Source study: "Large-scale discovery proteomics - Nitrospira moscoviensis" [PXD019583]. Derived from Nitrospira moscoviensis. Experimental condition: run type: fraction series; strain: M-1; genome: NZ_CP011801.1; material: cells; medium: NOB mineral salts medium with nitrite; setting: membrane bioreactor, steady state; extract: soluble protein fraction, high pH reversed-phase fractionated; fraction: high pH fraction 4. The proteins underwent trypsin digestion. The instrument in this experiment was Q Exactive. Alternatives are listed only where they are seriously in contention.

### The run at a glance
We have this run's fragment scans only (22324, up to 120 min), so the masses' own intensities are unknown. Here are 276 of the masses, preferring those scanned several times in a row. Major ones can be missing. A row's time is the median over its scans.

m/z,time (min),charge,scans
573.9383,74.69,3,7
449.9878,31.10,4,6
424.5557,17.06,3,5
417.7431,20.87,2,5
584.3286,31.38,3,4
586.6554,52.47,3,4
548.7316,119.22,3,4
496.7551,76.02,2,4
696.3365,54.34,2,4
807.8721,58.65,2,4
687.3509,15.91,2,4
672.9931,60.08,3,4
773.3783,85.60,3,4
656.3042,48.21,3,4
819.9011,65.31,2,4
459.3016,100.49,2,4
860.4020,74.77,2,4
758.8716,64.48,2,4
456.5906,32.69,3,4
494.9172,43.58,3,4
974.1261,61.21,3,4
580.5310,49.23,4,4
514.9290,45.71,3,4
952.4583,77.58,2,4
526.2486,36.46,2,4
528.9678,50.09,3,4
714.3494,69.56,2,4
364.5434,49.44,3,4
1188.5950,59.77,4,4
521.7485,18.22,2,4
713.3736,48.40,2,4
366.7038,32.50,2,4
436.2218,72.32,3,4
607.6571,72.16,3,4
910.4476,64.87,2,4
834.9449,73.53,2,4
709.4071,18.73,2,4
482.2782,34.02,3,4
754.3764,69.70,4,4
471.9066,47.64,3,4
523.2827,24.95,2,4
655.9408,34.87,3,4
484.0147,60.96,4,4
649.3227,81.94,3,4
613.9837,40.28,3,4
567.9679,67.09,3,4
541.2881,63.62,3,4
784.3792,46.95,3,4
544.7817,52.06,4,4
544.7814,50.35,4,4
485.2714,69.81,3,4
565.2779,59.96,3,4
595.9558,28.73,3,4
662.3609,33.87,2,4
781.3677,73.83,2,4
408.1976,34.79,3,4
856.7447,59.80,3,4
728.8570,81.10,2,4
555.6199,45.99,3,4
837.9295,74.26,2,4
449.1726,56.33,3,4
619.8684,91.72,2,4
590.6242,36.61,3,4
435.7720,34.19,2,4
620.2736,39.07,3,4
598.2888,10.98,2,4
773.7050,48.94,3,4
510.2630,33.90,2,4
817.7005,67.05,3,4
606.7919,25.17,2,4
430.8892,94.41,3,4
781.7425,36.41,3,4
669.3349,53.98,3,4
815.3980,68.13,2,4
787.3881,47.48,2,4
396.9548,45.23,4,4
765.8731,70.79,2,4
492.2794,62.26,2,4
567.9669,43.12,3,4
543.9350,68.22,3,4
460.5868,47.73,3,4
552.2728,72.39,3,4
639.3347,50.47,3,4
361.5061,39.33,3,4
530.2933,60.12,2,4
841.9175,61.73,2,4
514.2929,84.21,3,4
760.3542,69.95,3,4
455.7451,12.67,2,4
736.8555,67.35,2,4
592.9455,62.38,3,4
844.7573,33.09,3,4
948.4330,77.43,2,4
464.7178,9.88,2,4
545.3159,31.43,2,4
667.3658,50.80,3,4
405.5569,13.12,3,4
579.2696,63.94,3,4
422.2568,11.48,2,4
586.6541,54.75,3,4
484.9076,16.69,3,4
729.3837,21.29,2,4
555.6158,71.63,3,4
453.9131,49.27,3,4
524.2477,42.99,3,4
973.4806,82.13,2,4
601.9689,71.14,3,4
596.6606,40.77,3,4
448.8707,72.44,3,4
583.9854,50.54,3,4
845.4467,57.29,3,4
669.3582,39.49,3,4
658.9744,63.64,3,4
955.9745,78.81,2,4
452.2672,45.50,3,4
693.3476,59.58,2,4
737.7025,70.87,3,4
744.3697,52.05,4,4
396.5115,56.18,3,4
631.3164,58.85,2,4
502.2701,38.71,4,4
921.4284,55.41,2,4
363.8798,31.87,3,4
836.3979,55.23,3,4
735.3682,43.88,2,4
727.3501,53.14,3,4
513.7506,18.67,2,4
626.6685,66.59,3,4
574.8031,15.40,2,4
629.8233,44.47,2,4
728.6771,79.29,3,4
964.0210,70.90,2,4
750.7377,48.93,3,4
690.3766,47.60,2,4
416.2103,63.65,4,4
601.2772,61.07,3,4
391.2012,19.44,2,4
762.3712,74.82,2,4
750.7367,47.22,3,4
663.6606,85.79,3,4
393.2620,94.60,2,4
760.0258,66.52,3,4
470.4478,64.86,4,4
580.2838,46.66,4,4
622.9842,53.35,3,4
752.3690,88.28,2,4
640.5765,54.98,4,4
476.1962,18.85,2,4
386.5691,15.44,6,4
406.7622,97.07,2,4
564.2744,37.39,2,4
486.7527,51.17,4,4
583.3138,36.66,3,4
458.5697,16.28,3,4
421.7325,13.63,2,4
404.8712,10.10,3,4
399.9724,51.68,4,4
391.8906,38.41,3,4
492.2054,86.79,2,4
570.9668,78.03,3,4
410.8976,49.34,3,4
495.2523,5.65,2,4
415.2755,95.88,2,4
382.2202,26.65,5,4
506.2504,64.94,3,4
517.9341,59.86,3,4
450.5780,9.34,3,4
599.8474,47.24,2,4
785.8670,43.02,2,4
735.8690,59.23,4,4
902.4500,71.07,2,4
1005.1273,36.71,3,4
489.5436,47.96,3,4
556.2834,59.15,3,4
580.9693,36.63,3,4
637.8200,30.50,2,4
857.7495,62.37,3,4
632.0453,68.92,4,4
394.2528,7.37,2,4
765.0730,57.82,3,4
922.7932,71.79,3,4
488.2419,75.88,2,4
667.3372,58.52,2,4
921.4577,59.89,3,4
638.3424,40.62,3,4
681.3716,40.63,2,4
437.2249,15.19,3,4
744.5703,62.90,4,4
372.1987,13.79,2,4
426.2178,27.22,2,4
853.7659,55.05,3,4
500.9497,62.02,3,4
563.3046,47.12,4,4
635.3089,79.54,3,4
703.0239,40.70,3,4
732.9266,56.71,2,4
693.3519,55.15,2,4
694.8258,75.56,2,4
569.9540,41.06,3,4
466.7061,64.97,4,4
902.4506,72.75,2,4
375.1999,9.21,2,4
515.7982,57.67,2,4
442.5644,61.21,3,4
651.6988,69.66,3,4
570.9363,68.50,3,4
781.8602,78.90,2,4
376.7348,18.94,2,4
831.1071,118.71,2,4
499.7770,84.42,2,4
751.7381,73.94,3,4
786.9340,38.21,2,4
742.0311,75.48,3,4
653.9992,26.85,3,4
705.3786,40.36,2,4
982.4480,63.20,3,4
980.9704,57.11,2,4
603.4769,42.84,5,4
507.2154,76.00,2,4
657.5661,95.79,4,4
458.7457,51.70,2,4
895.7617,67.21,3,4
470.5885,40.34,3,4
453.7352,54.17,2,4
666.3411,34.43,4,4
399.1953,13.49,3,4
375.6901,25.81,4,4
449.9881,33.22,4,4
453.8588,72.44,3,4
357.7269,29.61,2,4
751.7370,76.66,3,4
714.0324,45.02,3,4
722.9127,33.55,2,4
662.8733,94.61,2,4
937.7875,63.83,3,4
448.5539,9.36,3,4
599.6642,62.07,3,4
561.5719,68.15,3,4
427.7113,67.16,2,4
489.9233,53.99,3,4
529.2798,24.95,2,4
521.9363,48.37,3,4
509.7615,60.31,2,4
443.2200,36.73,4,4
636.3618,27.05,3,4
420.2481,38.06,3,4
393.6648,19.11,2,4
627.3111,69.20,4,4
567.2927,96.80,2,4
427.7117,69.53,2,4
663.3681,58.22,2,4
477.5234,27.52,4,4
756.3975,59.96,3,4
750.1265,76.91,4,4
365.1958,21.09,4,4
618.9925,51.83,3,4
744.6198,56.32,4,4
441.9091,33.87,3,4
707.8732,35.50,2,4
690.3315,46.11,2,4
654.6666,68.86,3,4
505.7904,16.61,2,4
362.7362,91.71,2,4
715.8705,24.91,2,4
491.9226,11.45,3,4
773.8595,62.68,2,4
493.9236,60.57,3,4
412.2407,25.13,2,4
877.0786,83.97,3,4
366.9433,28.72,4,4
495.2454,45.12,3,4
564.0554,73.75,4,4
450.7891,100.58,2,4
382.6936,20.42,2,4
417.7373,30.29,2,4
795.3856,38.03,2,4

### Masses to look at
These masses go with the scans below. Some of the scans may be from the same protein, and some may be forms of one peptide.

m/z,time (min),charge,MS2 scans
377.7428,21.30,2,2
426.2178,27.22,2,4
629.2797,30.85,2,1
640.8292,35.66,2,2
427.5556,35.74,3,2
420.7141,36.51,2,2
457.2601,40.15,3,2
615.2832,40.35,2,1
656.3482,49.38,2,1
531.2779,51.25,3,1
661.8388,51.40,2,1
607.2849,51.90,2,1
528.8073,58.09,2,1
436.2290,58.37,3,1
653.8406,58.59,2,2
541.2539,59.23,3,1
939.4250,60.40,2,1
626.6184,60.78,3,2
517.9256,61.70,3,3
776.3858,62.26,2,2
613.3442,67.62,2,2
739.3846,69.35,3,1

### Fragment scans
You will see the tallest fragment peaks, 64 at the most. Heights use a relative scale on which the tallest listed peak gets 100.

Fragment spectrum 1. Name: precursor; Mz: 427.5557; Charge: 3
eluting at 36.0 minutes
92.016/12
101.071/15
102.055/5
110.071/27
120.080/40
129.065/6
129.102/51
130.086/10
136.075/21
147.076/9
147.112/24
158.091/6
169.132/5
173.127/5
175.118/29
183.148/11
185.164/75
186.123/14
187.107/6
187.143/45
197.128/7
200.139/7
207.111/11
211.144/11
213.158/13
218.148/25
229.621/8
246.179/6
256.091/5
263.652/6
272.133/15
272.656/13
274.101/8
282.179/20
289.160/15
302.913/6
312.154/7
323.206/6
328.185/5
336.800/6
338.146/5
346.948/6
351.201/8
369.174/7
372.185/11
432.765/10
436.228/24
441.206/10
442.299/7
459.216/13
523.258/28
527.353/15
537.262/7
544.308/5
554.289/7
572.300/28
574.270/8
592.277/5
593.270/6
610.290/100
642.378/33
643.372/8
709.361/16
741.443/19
What each peak is: [(175.118, "y1 +R"), (289.160, "y2 +N"), (436.228, "y3 +F"), (523.258, "y4 +S"), (610.290, "y5 +S"), (709.361, "y6 +V"), (186.123, "b2 +GK"), (372.185, "b4 +AD"), (459.216, "b5 +S"), (572.300, "b6 +I"), (158.091, "y1-NH3"), (272.133, "y2-NH3"), (592.277, "y5-H2O"), (593.270, "y5-NH3"), (120.080, "b3-H2O²⁺"), (441.206, "b5-H2O"), (554.289, "b6-H2O"), (544.308, "a6"), (256.091, "internal ADS-H2O"), (274.101, "internal ADS")]
Best hit: GKADSIVSSFNR (prob. 99%)
Protein: Aconitate hydratase A (acnA, A0A0K2G845)

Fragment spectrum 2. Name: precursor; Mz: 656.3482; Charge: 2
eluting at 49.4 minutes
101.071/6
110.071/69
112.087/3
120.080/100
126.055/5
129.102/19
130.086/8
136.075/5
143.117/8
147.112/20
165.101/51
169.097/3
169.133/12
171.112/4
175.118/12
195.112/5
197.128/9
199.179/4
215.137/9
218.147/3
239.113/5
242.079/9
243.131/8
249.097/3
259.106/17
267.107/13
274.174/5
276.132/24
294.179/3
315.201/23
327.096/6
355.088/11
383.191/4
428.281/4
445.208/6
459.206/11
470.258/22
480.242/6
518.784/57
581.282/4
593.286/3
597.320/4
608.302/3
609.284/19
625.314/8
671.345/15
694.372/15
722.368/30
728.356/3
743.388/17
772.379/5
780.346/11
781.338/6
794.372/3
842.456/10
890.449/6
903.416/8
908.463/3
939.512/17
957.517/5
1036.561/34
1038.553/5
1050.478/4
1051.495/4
What each peak is: [(147.112, "y1 +K"), (218.147, "y2 +A"), (315.201, "y3 +P"), (428.281, "y4 +L"), (743.388, "y7 +GEE"), (842.456, "y8 +V"), (939.512, "y9 +P"), (470.258, "y9²⁺"), (1036.561, "y10 +P"), (518.784, "y10²⁺"), (276.132, "b2 +FQ"), (129.102, "y1-H2O"), (130.086, "y1-NH3"), (259.106, "b2-NH3"), (169.097, "internal PA"), (169.133, "internal PV-CO"), (195.112, "internal PP"), (197.128, "internal PV"), (215.137, "internal EL-CO"), (243.131, "internal EL"), (294.179, "internal PPV"), (383.191, "internal PVGE"), (480.242, "internal PPVGE"), (609.284, "internal PPVGEE"), (625.314, "internal PVGEEL"), (101.071, "imm(Q)"), (120.080, "imm(F)")]
Best hit: FQPPVGEELPAK (prob. 99%)
Protein: Aconitate hydratase A (acnA, A0A0K2G845)

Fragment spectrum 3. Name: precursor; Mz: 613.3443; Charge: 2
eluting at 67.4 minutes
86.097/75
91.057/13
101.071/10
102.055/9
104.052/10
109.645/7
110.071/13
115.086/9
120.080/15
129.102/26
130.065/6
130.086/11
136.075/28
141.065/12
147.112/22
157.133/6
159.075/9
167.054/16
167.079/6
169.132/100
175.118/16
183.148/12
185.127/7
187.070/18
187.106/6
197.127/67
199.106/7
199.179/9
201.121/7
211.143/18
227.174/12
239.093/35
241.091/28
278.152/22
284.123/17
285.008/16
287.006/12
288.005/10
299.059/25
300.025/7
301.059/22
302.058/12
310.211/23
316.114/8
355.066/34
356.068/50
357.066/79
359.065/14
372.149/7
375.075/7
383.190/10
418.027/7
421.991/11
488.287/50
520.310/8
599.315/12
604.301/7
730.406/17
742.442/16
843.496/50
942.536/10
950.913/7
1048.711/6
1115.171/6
What each peak is: [(147.112, "y1 +K"), (278.152, "y2 +M"), (488.287, "y4 +PI"), (730.406, "y6 +LE"), (843.496, "y7 +L"), (520.310, "y9²⁺ +PV"), (187.070, "b2 +AD"), (284.123, "b3 +P"), (383.190, "b4 +V"), (129.102, "y1-H2O"), (130.086, "y1-NH3"), (599.315, "y5-H2O"), (159.075, "a2"), (310.211, "internal PVL"), (86.097, "imm(L/I)"), (102.055, "imm(E)"), (104.052, "imm(M)")]
Best hit: ADPVLLEPIMK (prob. 99%)
Protein: Elongation factor G (fusA, A0A0K2G9I2)

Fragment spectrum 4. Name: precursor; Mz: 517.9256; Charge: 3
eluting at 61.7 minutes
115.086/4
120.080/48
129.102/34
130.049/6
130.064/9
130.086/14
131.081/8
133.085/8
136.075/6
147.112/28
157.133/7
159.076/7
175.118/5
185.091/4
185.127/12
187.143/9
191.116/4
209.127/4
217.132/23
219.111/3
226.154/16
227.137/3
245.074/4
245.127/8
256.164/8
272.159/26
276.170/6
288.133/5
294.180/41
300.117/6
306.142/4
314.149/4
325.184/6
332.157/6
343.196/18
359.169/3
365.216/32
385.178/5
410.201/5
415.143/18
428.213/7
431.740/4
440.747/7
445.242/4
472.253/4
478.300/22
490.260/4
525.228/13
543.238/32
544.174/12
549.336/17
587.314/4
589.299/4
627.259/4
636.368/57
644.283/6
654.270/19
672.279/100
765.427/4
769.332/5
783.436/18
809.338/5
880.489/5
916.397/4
What each peak is: [(147.112, "y1 +K"), (294.180, "y2 +F"), (365.216, "y3 +A"), (478.300, "y4 +L"), (549.336, "y5 +A"), (636.368, "y6 +S"), (783.436, "y7 +F"), (880.489, "y8 +P"), (440.747, "y8²⁺"), (226.154, "b2 +KP"), (428.213, "b4 +SD"), (543.238, "b5 +D"), (672.279, "b6 +E"), (769.332, "b7 +P"), (916.397, "b8 +F"), (129.102, "y1-H2O"), (130.086, "y1-NH3"), (276.170, "y2-H2O"), (765.427, "y7-H2O"), (431.740, "y8-H2O²⁺"), (209.127, "b2-NH3"), (410.201, "b4-H2O"), (525.228, "b5-H2O"), (654.270, "b6-H2O"), (644.283, "a6"), (131.081, "internal SA-CO"), (157.133, "internal AL-CO"), (159.076, "internal SA"), (185.091, "internal PS"), (185.127, "internal AL"), (191.116, "internal AF-CO"), (217.132, "internal PF-CO"), (219.111, "internal AF"), (245.074, "internal DE"), (245.127, "internal PF"), (256.164, "internal ALA"), (272.159, "internal SAL"), (288.133, "internal FSA-H2O"), (300.117, "internal PSD"), (306.142, "internal FSA"), (314.149, "internal PFS-H2O"), (332.157, "internal PFS"), (343.196, "internal SALA"), (415.143, "internal PSDD"), (587.314, "internal PFSALA"), (120.080, "imm(F)")]
Best hit: KPSDDEPFSALAFK (prob. 99%)
Protein: Elongation factor G (fusA, A0A0K2G9I2)

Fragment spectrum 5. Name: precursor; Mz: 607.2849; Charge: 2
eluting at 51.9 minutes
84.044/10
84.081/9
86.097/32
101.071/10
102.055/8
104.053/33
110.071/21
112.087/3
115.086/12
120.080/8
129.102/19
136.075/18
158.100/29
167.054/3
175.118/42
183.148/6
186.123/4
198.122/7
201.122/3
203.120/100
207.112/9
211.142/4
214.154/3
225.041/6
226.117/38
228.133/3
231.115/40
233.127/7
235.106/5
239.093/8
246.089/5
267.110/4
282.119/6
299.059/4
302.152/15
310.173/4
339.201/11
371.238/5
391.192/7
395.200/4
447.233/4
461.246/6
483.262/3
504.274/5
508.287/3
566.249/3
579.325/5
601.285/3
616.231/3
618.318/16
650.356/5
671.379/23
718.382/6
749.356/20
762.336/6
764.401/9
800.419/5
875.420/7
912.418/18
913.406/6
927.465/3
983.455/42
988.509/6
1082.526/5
What each peak is: [(175.118, "y1 +R"), (391.192, "y3 +TD"), (504.274, "y4 +I"), (618.318, "y5 +N"), (749.356, "y6 +M"), (912.418, "y7 +Y"), (983.455, "y8 +A"), (1082.526, "y9 +V"), (231.115, "b2 +MV"), (302.152, "b3 +A"), (601.285, "y5-NH3"), (203.120, "a2"), (207.112, "internal AY-CO"), (228.133, "internal NI"), (235.106, "internal AY"), (246.089, "internal MN"), (86.097, "imm(L/I)"), (104.053, "imm(M)"), (112.087, "imm(R-NH3)"), (136.075, "imm(Y)")]
Best hit: MVAYMNITDR (prob. 99%)
Protein: Aconitate hydratase A (acnA, A0A0K2G845)
Likely co-fragmented peptide: SGHLLAAEQLEPIQSAR (3+), giving b3 282.119, b4 395.200, y4 461.246, b5 508.287, b6 579.325, b7 650.356, y6 671.379, y7 800.419

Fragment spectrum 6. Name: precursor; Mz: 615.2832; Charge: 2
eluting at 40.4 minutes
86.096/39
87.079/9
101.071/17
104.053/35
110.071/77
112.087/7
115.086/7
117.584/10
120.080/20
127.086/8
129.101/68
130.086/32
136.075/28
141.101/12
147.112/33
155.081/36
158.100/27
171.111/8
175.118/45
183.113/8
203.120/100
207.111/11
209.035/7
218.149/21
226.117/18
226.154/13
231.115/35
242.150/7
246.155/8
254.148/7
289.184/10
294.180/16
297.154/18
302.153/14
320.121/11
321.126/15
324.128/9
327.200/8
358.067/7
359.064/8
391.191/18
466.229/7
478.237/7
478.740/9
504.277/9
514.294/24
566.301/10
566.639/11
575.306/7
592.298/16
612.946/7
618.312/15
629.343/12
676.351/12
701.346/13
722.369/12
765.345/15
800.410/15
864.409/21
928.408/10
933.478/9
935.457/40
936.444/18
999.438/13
Relative to scan 5, this peptide measures about 16.00 Da heavier. The peaks in common include scan 5's b2, b3, y1, y3, y4 and y5. Moved by the same mass: that scan's y6 to 765.345, y7 to 928.408, y8 to 999.438.
What each peak is: [(175.118, "y1 +R"), (391.191, "y3 +TD"), (504.277, "y4 +I"), (618.312, "y5 +N"), (765.345, "y6 +M(+15.99)"), (928.408, "y7 +Y"), (999.438, "y8 +A"), (231.115, "b2 +MV"), (302.153, "b3 +A"), (935.457, "y8-CH4SO"), (203.120, "a2"), (86.096, "imm(L/I)"), (104.053, "imm(M)"), (112.087, "imm(R-NH3)"), (136.075, "imm(Y)")]
Best hit: MVAYM(+15.99)NITDR (prob. 99%)
Protein: Aconitate hydratase A (acnA, A0A0K2G845)

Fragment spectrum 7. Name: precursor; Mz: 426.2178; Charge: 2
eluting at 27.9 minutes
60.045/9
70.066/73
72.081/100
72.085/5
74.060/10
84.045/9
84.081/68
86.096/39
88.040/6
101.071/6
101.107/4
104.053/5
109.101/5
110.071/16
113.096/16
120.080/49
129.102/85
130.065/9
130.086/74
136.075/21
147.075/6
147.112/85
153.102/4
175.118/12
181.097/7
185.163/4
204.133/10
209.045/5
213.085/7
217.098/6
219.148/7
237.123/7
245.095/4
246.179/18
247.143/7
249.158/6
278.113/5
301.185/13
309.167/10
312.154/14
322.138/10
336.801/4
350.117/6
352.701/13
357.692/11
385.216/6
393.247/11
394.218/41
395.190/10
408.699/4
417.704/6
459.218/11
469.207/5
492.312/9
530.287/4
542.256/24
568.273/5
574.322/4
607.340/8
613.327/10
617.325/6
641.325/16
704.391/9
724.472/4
What each peak is: [(147.112, "y1 +K"), (246.179, "y2 +V"), (393.247, "y3 +F"), (492.312, "y4 +V"), (607.340, "y5 +D"), (704.391, "y6 +P"), (352.701, "y6²⁺"), (245.095, "b2 +M(+15.99)P"), (129.102, "y1-H2O"), (130.086, "y1-NH3"), (181.097, "b2-CH4SO"), (395.190, "b4-CH4SO"), (542.256, "b5-CH4SO"), (641.325, "b6-CH4SO"), (217.098, "a2"), (394.218, "parent-CH4SO²⁺"), (417.704, "parent-NH3²⁺"), (213.085, "internal PD"), (219.148, "internal VF-CO"), (247.143, "internal VF"), (312.154, "internal PDV"), (459.218, "internal PDVF"), (70.066, "imm(P)"), (72.081, "imm(V)"), (84.081, "imm(K-NH3)"), (88.040, "imm(D)"), (101.107, "imm(K)"), (104.053, "imm(M)"), (120.080, "imm(F)")]
Best hit: M(+15.99)PDVFVK (prob. 99%)
Protein: Aconitate hydratase A (acnA, A0A0K2G845)

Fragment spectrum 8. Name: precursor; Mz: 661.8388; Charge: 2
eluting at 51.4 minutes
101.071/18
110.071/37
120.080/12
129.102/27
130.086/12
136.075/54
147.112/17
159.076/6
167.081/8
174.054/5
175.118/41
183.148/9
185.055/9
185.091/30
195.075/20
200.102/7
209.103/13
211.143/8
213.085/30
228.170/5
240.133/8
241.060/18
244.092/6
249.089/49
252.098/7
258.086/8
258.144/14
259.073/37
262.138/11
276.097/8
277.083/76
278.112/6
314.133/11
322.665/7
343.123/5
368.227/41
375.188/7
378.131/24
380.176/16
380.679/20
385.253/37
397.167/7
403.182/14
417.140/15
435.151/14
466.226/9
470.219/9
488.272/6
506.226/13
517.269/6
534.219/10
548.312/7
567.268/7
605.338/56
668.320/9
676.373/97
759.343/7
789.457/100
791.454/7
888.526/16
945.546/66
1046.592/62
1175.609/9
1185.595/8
What each peak is: [(175.118, "y1 +R"), (385.253, "y3 +PL"), (548.312, "y4 +Y"), (605.338, "y5 +G"), (676.373, "y6 +A"), (789.457, "y7 +I"), (888.526, "y8 +V"), (945.546, "y9 +G"), (1046.592, "y10 +T"), (277.083, "b2 +M(+15.99)E"), (378.131, "b3 +T"), (435.151, "b4 +G"), (534.219, "b5 +V"), (368.227, "y3-NH3"), (213.085, "b2-CH4SO"), (259.073, "b2-H2O"), (314.133, "b3-CH4SO"), (417.140, "b4-H2O"), (470.219, "b5-CH4SO"), (249.089, "a2"), (506.226, "a5"), (159.076, "internal TG"), (183.148, "internal PL-CO"), (211.143, "internal PL"), (240.133, "internal TGV-H2O"), (258.144, "internal TGV"), (136.075, "imm(Y)")]
Best hit: M(+15.99)ETGVIAGYPLR (prob. 99%)
Protein: Elongation factor G (fusA, A0A0K2G9I2)
Likely co-fragmented peptide: HAGHIQDYNYITTGFDK (3+), giving y1 147.112, b2 209.103, y2 262.138, b4 403.182, y4 466.226, y6 668.320, b7 759.343

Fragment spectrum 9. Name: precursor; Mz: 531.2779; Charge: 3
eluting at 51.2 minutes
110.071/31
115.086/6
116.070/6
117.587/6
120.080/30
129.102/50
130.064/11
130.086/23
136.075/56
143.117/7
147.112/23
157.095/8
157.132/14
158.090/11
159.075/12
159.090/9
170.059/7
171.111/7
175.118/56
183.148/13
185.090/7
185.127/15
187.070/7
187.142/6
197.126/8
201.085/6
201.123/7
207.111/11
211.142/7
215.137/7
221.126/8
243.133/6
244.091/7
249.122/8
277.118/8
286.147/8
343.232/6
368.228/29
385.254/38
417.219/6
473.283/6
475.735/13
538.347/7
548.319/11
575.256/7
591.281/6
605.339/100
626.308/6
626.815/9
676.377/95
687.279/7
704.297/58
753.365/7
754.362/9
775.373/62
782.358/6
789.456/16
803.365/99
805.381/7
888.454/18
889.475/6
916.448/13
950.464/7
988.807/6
Compared with scan 8, the neutral mass is about 269.15 Da heavier. Recurring here: scan 8's y1, y3, y4, y5, y6 and y7. Shifted by that mass: that scan's b4 to 704.297 (b6 here), b5 to 803.365 (b7 here).
What each peak is: [(175.118, "y1 +R"), (385.254, "y3 +PL"), (548.319, "y4 +Y"), (605.339, "y5 +G"), (676.377, "y6 +A"), (789.456, "y7 +I"), (473.283, "y9²⁺ +GV"), (286.147, "b2 +ER"), (704.297, "b6"), (803.365, "b7 +V"), (916.448, "b8 +I"), (158.090, "y1-NH3"), (368.228, "y3-NH3"), (687.279, "b6-NH3"), (775.373, "a7"), (888.454, "a8"), (129.102, "internal GV-CO"), (157.095, "internal GV"), (157.132, "internal IA-CO"), (159.075, "internal TG"), (183.148, "internal PL-CO"), (185.127, "internal IA"), (211.142, "internal PL"), (136.075, "imm(Y)")]
Best hit: ERMETGVIAGYPLR (prob. 99%)
Protein: Elongation factor G (fusA, A0A0K2G9I2)

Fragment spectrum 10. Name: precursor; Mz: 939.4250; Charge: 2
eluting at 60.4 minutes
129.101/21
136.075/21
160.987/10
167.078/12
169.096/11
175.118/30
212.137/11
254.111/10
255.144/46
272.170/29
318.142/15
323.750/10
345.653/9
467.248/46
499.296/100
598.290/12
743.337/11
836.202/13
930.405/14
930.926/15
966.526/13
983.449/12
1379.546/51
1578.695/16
What each peak is: [(175.118, "y1 +R"), (272.170, "y2 +P"), (499.296, "y4 +QV"), (467.248, "y7²⁺ +RYD"), (598.290, "y9²⁺ +FD"), (1379.546, "b11"), (255.144, "y2-NH3"), (318.142, "b3-H2O"), (136.075, "imm(Y)")]
Best hit: ATYSMEFDRYDQVPR (prob. 90%)
Protein: Elongation factor G (fusA, A0A0K2G9I2)

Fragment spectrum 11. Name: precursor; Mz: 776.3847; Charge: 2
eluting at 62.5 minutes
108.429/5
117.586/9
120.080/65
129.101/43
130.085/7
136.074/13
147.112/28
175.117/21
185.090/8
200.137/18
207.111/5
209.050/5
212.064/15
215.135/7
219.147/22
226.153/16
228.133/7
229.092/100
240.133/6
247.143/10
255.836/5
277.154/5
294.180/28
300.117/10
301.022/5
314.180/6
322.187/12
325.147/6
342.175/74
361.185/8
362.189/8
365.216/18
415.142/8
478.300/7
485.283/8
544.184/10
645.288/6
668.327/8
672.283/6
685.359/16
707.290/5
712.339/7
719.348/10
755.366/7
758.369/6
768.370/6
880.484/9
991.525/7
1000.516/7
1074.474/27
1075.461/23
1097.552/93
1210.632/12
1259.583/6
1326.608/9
Same neutral mass as scan 4, in a different charge state. Recurring here: that scan's b2, b6, y1, y2, y3, y4 and y8.
What each peak is: [(147.112, "y1 +K"), (294.180, "y2 +F"), (365.216, "y3 +A"), (478.300, "y4 +L"), (880.484, "y8"), (1326.608, "y12"), (712.339, "y13²⁺ +P"), (226.153, "b2 +KP"), (672.283, "b6"), (1074.474, "b10"), (129.101, "y1-H2O"), (130.085, "y1-NH3"), (277.154, "y2-NH3"), (991.525, "y9-H2O"), (300.117, "internal PSD"), (415.142, "internal PSDD"), (544.184, "internal PSDDE"), (120.080, "imm(F)")]
Best hit: KPSDDEPFSALAFK (prob. 99%)
Protein: Elongation factor G (fusA, A0A0K2G9I2)

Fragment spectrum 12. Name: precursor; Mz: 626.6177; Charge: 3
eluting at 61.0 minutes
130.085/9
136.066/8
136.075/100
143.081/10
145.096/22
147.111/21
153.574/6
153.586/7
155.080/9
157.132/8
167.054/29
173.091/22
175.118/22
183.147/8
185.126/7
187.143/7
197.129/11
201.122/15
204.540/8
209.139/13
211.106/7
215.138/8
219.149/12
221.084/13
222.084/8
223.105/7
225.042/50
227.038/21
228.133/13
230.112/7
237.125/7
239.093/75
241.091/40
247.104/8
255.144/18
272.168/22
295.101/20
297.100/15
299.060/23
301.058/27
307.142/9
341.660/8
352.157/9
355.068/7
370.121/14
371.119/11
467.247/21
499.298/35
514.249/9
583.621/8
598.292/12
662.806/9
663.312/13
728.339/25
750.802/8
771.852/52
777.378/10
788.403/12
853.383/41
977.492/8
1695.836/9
The same neutral mass as scan 10, at another charge. The peaks in common include scan 10's y1, y2, y4, y7²⁺ and y9²⁺.
What each peak is: [(175.118, "y1 +R"), (272.168, "y2 +P"), (499.298, "y4 +QV"), (777.378, "y6 +YD"), (467.247, "y7²⁺ +R"), (598.292, "y9²⁺ +FD"), (662.806, "y10²⁺ +E"), (728.339, "y11²⁺ +M"), (771.852, "y12²⁺ +S"), (853.383, "y13²⁺ +Y"), (173.091, "b2 +AT"), (255.144, "y2-NH3"), (155.080, "b2-H2O"), (145.096, "a2"), (136.075, "imm(Y)"), (663.312, "y10²⁺ M+1")]
Best hit: ATYSMEFDRYDQVPR (prob. 99%)
Protein: Elongation factor G (fusA, A0A0K2G9I2)

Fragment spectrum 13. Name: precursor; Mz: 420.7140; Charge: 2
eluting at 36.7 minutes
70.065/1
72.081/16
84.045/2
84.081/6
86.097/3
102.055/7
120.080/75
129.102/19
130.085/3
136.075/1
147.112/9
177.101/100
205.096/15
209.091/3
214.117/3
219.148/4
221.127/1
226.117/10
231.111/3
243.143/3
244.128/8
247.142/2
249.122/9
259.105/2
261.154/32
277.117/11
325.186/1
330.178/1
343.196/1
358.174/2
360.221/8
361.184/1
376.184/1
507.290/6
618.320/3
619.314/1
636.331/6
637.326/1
What each peak is: [(147.112, "y1 +K"), (261.154, "y2 +N"), (360.221, "y3 +V"), (507.290, "y4 +F"), (636.331, "y5 +E"), (205.096, "b2 +GF"), (129.102, "y1-H2O"), (130.085, "y1-NH3"), (243.143, "y2-H2O"), (244.128, "y2-NH3"), (343.196, "y3-NH3"), (618.320, "y5-H2O"), (177.101, "a2"), (214.117, "internal VN"), (219.148, "internal FV-CO"), (247.142, "internal FV"), (249.122, "internal FE-CO"), (259.105, "internal FE-H2O"), (277.117, "internal FE"), (358.174, "internal EFV-H2O"), (361.184, "internal FVN"), (376.184, "internal EFV"), (72.081, "imm(V)"), (84.045, "imm(E-H2O)"), (84.081, "imm(K-NH3)"), (102.055, "imm(E)"), (120.080, "imm(F)")]
Best hit: GFEFVNK (prob. 99%)
Protein: Elongation factor G (fusA, A0A0K2G9I2)

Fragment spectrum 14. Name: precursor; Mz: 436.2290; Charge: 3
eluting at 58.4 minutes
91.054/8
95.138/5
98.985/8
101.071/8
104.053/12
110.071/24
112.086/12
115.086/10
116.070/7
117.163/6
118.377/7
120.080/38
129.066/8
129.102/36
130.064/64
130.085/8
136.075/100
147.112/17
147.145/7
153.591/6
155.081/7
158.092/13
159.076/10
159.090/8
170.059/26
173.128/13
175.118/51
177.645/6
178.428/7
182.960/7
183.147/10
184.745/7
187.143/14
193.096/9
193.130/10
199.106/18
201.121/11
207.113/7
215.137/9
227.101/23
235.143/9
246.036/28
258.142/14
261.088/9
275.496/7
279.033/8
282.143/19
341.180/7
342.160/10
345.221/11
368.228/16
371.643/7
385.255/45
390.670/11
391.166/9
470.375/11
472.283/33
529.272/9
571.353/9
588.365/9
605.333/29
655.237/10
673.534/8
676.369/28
Relative to scan 8, this peptide measures about 16.00 Da lighter. The peaks in common include scan 8's y1, y3, y5 and y6. Moved by the same mass: scan 8's b2 to 261.088.
What each peak is: [(175.118, "y1 +R"), (385.255, "y3 +PL"), (193.130, "y3²⁺"), (605.333, "y5 +GY"), (676.369, "y6 +A"), (261.088, "b2 +ME"), (158.092, "y1-NH3"), (368.228, "y3-NH3"), (258.142, "internal TGV"), (104.053, "imm(M)"), (112.086, "imm(R-NH3)"), (136.075, "imm(Y)")]
Best hit: METGVIAGYPLR (prob. 90%)
Protein: Elongation factor G (fusA, A0A0K2G9I2)

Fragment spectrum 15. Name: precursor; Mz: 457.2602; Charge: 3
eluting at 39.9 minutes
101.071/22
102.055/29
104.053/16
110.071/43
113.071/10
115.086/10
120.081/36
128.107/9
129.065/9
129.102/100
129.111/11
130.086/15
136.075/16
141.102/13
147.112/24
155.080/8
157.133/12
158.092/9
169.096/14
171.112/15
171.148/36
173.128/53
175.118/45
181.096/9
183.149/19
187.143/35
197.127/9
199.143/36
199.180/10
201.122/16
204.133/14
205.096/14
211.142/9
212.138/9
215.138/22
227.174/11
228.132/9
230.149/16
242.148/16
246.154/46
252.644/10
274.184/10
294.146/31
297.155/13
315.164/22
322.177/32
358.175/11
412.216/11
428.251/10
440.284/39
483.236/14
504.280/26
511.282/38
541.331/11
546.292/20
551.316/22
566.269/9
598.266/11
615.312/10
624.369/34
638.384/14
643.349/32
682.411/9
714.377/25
What each peak is: [(147.112, "y1 +K"), (294.146, "y2 +M(+15.99)"), (504.280, "y4 +PI"), (252.644, "y4²⁺"), (315.164, "b3 +KAD"), (412.216, "b4 +P"), (511.282, "b5 +V"), (624.369, "b6 +L"), (129.102, "y1-H2O"), (130.086, "y1-NH3"), (230.149, "y2-CH4SO"), (440.284, "y4-CH4SO"), (615.312, "y5-H2O"), (682.411, "y6-CH4SO"), (297.155, "b3-H2O"), (102.055, "imm(E)"), (104.053, "imm(M)")]
Best hit: KADPVLLEPIM(+15.99)K (prob. 99%)
Protein: Elongation factor G (fusA, A0A0K2G9I2)

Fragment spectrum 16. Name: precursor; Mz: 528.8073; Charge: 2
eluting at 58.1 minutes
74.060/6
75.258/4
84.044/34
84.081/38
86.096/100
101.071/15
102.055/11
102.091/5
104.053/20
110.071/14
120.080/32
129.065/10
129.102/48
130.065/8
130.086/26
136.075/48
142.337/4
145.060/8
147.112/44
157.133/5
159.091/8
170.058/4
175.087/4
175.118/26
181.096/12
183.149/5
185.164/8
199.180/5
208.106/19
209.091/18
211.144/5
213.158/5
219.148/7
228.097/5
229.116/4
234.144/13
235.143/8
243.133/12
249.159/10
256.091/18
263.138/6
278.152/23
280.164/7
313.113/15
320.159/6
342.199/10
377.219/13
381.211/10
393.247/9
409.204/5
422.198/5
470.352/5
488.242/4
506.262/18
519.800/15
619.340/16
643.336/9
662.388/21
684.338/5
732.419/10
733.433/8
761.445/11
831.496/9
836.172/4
What each peak is: [(147.112, "y1 +K"), (278.152, "y2 +M"), (377.219, "y3 +V"), (506.262, "y4 +E"), (619.340, "y5 +L"), (831.496, "y7 +VL"), (129.102, "y1-H2O"), (130.086, "y1-NH3"), (208.106, "b2-H2O"), (209.091, "b2-NH3"), (662.388, "b6-H2O"), (761.445, "b7-H2O"), (101.071, "a1"), (519.800, "parent-H2O²⁺"), (185.164, "internal VL-CO"), (213.158, "internal VL"), (229.116, "internal EV"), (243.133, "internal LE"), (342.199, "internal LEV"), (84.044, "imm(E-H2O)"), (84.081, "imm(K-NH3)"), (86.096, "imm(L/I)"), (102.055, "imm(E)"), (104.053, "imm(M)")]
Best hit: QPVLLEVMK (prob. 99%)
Protein: Elongation factor G (fusA, A0A0K2G9I2)

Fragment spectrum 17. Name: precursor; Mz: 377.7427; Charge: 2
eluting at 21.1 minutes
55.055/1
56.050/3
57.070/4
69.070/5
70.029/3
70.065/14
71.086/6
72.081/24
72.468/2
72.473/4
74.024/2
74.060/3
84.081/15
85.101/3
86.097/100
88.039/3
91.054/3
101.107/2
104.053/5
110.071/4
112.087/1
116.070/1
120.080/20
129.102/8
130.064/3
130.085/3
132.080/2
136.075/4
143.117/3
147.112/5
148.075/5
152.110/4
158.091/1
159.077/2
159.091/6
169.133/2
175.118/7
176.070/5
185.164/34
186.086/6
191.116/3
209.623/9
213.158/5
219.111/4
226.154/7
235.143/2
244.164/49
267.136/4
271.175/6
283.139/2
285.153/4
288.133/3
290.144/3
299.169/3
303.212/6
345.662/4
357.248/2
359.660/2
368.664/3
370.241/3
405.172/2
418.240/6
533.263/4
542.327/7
What each peak is: [(147.112, "y1 +K"), (244.164, "y2 +P"), (357.248, "y3 +I"), (542.327, "y6 +GGA"), (213.158, "b2 +IV"), (129.102, "y1-H2O"), (130.085, "y1-NH3"), (226.154, "y2-H2O"), (185.164, "a2"), (186.086, "internal GGA"), (285.153, "internal VGGA"), (299.169, "internal GGAI"), (70.065, "imm(P)"), (72.081, "imm(V)"), (84.081, "imm(K-NH3)"), (86.097, "imm(L/I)"), (101.107, "imm(K)")]
Best hit: IVGGAIPK (prob. 95%)
Protein: Elongation factor G (fusA, A0A0K2G9I2)

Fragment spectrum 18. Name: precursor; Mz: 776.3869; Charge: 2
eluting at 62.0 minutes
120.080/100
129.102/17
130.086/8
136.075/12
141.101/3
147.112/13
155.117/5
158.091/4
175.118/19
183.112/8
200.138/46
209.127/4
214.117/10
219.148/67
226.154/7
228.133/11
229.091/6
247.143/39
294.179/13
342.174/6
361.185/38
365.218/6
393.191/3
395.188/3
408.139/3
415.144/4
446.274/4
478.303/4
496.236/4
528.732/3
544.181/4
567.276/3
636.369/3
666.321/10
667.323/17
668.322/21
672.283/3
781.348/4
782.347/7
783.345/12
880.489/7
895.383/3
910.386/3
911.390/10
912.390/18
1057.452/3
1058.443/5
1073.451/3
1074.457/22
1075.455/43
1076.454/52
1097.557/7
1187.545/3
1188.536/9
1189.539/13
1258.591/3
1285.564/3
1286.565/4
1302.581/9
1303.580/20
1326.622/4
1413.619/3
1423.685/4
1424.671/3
Same neutral mass as scan 4, in a different charge state and at about the same time. Recurring here: that scan's b2, b6, y1, y2, y3, y4, y6 and y8.
What each peak is: [(147.112, "y1 +K"), (294.179, "y2 +F"), (365.218, "y3 +A"), (478.303, "y4 +L"), (636.369, "y6 +SA"), (880.489, "y8 +PF"), (1326.622, "y12"), (1423.685, "y13 +P"), (226.154, "b2 +KP"), (672.283, "b6"), (1074.457, "b10"), (1187.545, "b11 +L"), (1258.591, "b12 +A"), (129.102, "y1-H2O"), (130.086, "y1-NH3"), (209.127, "b2-NH3"), (1057.452, "b10-NH3"), (528.732, "b10-H2O²⁺"), (415.144, "internal PSDD"), (120.080, "imm(F)")]
Best hit: KPSDDEPFSALAFK (prob. 99%)
Protein: Elongation factor G (fusA, A0A0K2G9I2)

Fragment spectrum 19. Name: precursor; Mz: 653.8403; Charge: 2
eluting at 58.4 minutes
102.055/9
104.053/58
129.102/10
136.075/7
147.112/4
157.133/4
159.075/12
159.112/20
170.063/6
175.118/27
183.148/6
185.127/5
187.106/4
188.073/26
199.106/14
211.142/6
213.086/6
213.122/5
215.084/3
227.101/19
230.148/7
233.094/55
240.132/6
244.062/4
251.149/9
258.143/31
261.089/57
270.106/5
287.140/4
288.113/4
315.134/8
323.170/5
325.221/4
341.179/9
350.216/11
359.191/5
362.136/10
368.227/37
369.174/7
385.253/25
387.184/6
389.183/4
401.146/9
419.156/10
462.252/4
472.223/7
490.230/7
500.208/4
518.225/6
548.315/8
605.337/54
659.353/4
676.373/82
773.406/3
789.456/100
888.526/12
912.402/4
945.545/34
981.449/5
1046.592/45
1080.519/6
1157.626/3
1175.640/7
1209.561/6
Same neutral mass as scan 14, in a different charge state and at about the same time. Recurring here: scan 14's b2, y1, y3, y5 and y6.
What each peak is: [(175.118, "y1 +R"), (385.253, "y3 +PL"), (548.315, "y4 +Y"), (605.337, "y5 +G"), (676.373, "y6 +A"), (789.456, "y7 +I"), (888.526, "y8 +V"), (945.545, "y9 +G"), (1046.592, "y10 +T"), (1175.640, "y11 +E"), (261.089, "b2 +ME"), (362.136, "b3 +T"), (419.156, "b4 +G"), (518.225, "b5 +V"), (368.227, "y3-NH3"), (659.353, "y6-NH3"), (1157.626, "y11-H2O"), (401.146, "b4-H2O"), (233.094, "a2"), (490.230, "a5"), (157.133, "internal IA-CO"), (159.075, "internal TG"), (183.148, "internal PL-CO"), (185.127, "internal IA"), (211.142, "internal PL"), (240.132, "internal TGV-H2O"), (258.143, "internal TGV"), (387.184, "internal ETGV"), (102.055, "imm(E)"), (104.053, "imm(M)"), (136.075, "imm(Y)")]
Best hit: METGVIAGYPLR (prob. 99%)
Protein: Elongation factor G (fusA, A0A0K2G9I2)

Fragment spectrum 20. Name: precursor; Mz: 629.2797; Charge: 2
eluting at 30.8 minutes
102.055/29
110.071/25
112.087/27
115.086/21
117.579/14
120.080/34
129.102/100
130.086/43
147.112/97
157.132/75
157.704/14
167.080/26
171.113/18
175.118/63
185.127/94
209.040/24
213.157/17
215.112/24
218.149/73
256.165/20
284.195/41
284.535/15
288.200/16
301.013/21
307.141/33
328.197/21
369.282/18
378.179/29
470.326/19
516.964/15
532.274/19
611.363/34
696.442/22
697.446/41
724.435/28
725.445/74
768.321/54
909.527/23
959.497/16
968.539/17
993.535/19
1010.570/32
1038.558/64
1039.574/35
What each peak is: [(147.112, "y1 +K"), (307.141, "y2 +C(+57.02)"), (378.179, "y3 +A"), (768.321, "y7"), (185.127, "b2 +IA"), (256.165, "b3 +A"), (129.102, "y1-H2O"), (130.086, "y1-NH3"), (157.132, "a2"), (120.080, "imm(F)")]
Best hit: IAASM(+15.99)GFADAC(+57.02)K (prob. 99%)
Protein: Elongation factor G (fusA, A0A0K2G9I2)

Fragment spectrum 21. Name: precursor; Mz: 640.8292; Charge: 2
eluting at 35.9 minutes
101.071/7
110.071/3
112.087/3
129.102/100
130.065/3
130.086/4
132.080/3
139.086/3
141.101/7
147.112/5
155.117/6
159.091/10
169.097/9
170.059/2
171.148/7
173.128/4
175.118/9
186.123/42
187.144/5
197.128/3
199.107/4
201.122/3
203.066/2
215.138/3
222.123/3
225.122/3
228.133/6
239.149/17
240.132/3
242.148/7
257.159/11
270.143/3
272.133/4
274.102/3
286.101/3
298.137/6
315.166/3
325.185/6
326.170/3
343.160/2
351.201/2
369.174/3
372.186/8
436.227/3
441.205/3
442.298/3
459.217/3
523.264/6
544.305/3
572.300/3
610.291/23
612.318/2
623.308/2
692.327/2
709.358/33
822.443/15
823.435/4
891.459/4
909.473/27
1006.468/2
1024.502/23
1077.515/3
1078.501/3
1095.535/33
Same neutral mass as scan 1, in a different charge state and at about the same time. Shared peaks include scan 1's b4, b5, b6, y1, y3, y4, y5 and y6.
What each peak is: [(175.118, "y1 +R"), (436.227, "y3 +FN"), (523.264, "y4 +S"), (610.291, "y5 +S"), (709.358, "y6 +V"), (822.443, "y7 +I"), (909.473, "y8 +S"), (1024.502, "y9 +D"), (1095.535, "y10 +A"), (612.318, "y11²⁺ +K"), (186.123, "b2 +GK"), (257.159, "b3 +A"), (372.186, "b4 +D"), (459.217, "b5 +S"), (572.300, "b6 +I"), (272.133, "y2-NH3"), (692.327, "y6-NH3"), (891.459, "y8-H2O"), (1078.501, "y10-NH3"), (169.097, "b2-NH3"), (239.149, "b3-H2O"), (240.132, "b3-NH3"), (441.205, "b5-H2O"), (544.305, "a6"), (173.128, "internal SI-CO"), (201.122, "internal SI"), (203.066, "internal DS"), (274.102, "internal ADS"), (315.166, "internal KAD"), (112.087, "imm(R-NH3)")]
Best hit: GKADSIVSSFNR (prob. 99%)
Protein: Aconitate hydratase A (acnA, A0A0K2G845)

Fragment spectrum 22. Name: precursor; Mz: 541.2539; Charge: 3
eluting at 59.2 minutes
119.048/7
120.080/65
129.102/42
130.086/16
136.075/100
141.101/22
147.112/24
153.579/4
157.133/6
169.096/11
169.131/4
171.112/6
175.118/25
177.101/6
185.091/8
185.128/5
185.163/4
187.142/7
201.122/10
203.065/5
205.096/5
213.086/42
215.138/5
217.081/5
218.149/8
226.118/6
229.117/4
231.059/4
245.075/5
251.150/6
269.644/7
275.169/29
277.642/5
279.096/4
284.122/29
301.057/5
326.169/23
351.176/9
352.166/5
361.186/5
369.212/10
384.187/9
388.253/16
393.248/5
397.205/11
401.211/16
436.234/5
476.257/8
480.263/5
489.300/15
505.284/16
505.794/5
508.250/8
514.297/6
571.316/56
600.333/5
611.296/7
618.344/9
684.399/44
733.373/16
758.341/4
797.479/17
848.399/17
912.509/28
What each peak is: [(147.112, "y1 +K"), (218.149, "y2 +A"), (275.169, "y3 +G"), (388.253, "y4 +L"), (489.300, "y5 +T"), (618.344, "y6 +E"), (733.373, "y7 +D"), (848.399, "y8 +D"), (611.296, "b5"), (129.102, "y1-H2O"), (130.086, "y1-NH3"), (201.122, "y2-NH3"), (600.333, "y6-H2O"), (352.166, "internal GFF"), (120.080, "imm(F)"), (136.075, "imm(Y)")]
Best hit: MKGFFYDDETLGAK (prob. 99%)
Protein: Elongation factor G (fusA, A0A0K2G9I2)

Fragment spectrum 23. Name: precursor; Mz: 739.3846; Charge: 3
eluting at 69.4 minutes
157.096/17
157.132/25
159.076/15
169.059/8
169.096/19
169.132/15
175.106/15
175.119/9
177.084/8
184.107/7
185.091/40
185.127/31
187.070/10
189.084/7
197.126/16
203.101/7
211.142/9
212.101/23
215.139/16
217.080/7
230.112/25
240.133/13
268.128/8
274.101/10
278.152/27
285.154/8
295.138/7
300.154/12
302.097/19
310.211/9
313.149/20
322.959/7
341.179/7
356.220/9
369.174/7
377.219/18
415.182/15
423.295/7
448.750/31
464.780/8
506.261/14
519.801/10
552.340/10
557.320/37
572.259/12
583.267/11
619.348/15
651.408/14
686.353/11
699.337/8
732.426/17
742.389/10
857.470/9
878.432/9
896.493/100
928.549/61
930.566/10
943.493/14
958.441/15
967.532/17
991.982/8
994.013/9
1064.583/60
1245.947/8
Compared with scan 16, the neutral mass is about 1159.53 Da heavier. Shared peaks include scan 16's y2, y3, y4 and y5.
What each peak is: [(278.152, "y2 +MK"), (377.219, "y3 +V"), (506.261, "y4 +E"), (619.348, "y5 +L"), (732.426, "y6 +L"), (928.549, "y8 +PV"), (464.780, "y8²⁺"), (857.470, "y15²⁺"), (943.493, "y17²⁺ +GD"), (994.013, "y18²⁺ +T"), (230.112, "b3 +GAT"), (519.801, "y9-H2O²⁺"), (212.101, "b3-H2O"), (313.149, "b4-H2O"), (572.259, "b12-NH3²⁺"), (274.101, "internal TGD"), (300.154, "internal LAD"), (310.211, "internal PVL"), (423.295, "internal PVLL"), (651.408, "internal PVLLEV")]
Best hit: GATTGDTLADEKQPVLLEVMK (prob. 90%)
Protein: Elongation factor G (fusA, A0A0K2G9I2)

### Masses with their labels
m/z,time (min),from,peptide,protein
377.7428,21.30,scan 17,IVGGAIPK,fusA
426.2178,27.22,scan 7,M(+15.99)PDVFVK,acnA
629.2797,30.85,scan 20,IAASM(+15.99)GFADAC(+57.02)K,fusA
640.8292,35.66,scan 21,GKADSIVSSFNR,acnA
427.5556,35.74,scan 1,GKADSIVSSFNR,acnA
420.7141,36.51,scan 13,GFEFVNK,fusA
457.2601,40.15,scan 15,KADPVLLEPIM(+15.99)K,fusA
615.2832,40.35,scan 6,MVAYM(+15.99)NITDR,acnA
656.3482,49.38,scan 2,FQPPVGEELPAK,acnA
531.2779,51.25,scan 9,ERMETGVIAGYPLR,fusA
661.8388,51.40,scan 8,M(+15.99)ETGVIAGYPLR,fusA
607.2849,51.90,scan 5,MVAYMNITDR,acnA
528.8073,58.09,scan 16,QPVLLEVMK,fusA
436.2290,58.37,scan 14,METGVIAGYPLR,fusA
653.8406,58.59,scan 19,METGVIAGYPLR,fusA
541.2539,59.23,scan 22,MKGFFYDDETLGAK,fusA
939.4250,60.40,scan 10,ATYSMEFDRYDQVPR,fusA
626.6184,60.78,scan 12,ATYSMEFDRYDQVPR,fusA
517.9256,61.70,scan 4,KPSDDEPFSALAFK,fusA
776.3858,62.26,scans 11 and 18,KPSDDEPFSALAFK,fusA
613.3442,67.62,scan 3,ADPVLLEPIMK,fusA
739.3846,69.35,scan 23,GATTGDTLADEKQPVLLEVMK,fusA

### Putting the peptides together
- Scans 1, 2, 5, 6, 7 and 21: 4 peptides of Aconitate hydratase A (acnA, A0A0K2G845). These scans cover residues 13-19, 268-277, 434-445 and 495-506 of its 748 residues.
- Scans 3, 4, 8, 9, 10, 11, 12, 13, 14, 15, 16, 17, 18, 19, 20, 22 and 23: 12 peptides of Elongation factor G (fusA, A0A0K2G9I2). These scans cover residues 181-194, 302-315, 382-402, 521-535, 547-560, 583-606 and 666-680 of its 693 residues.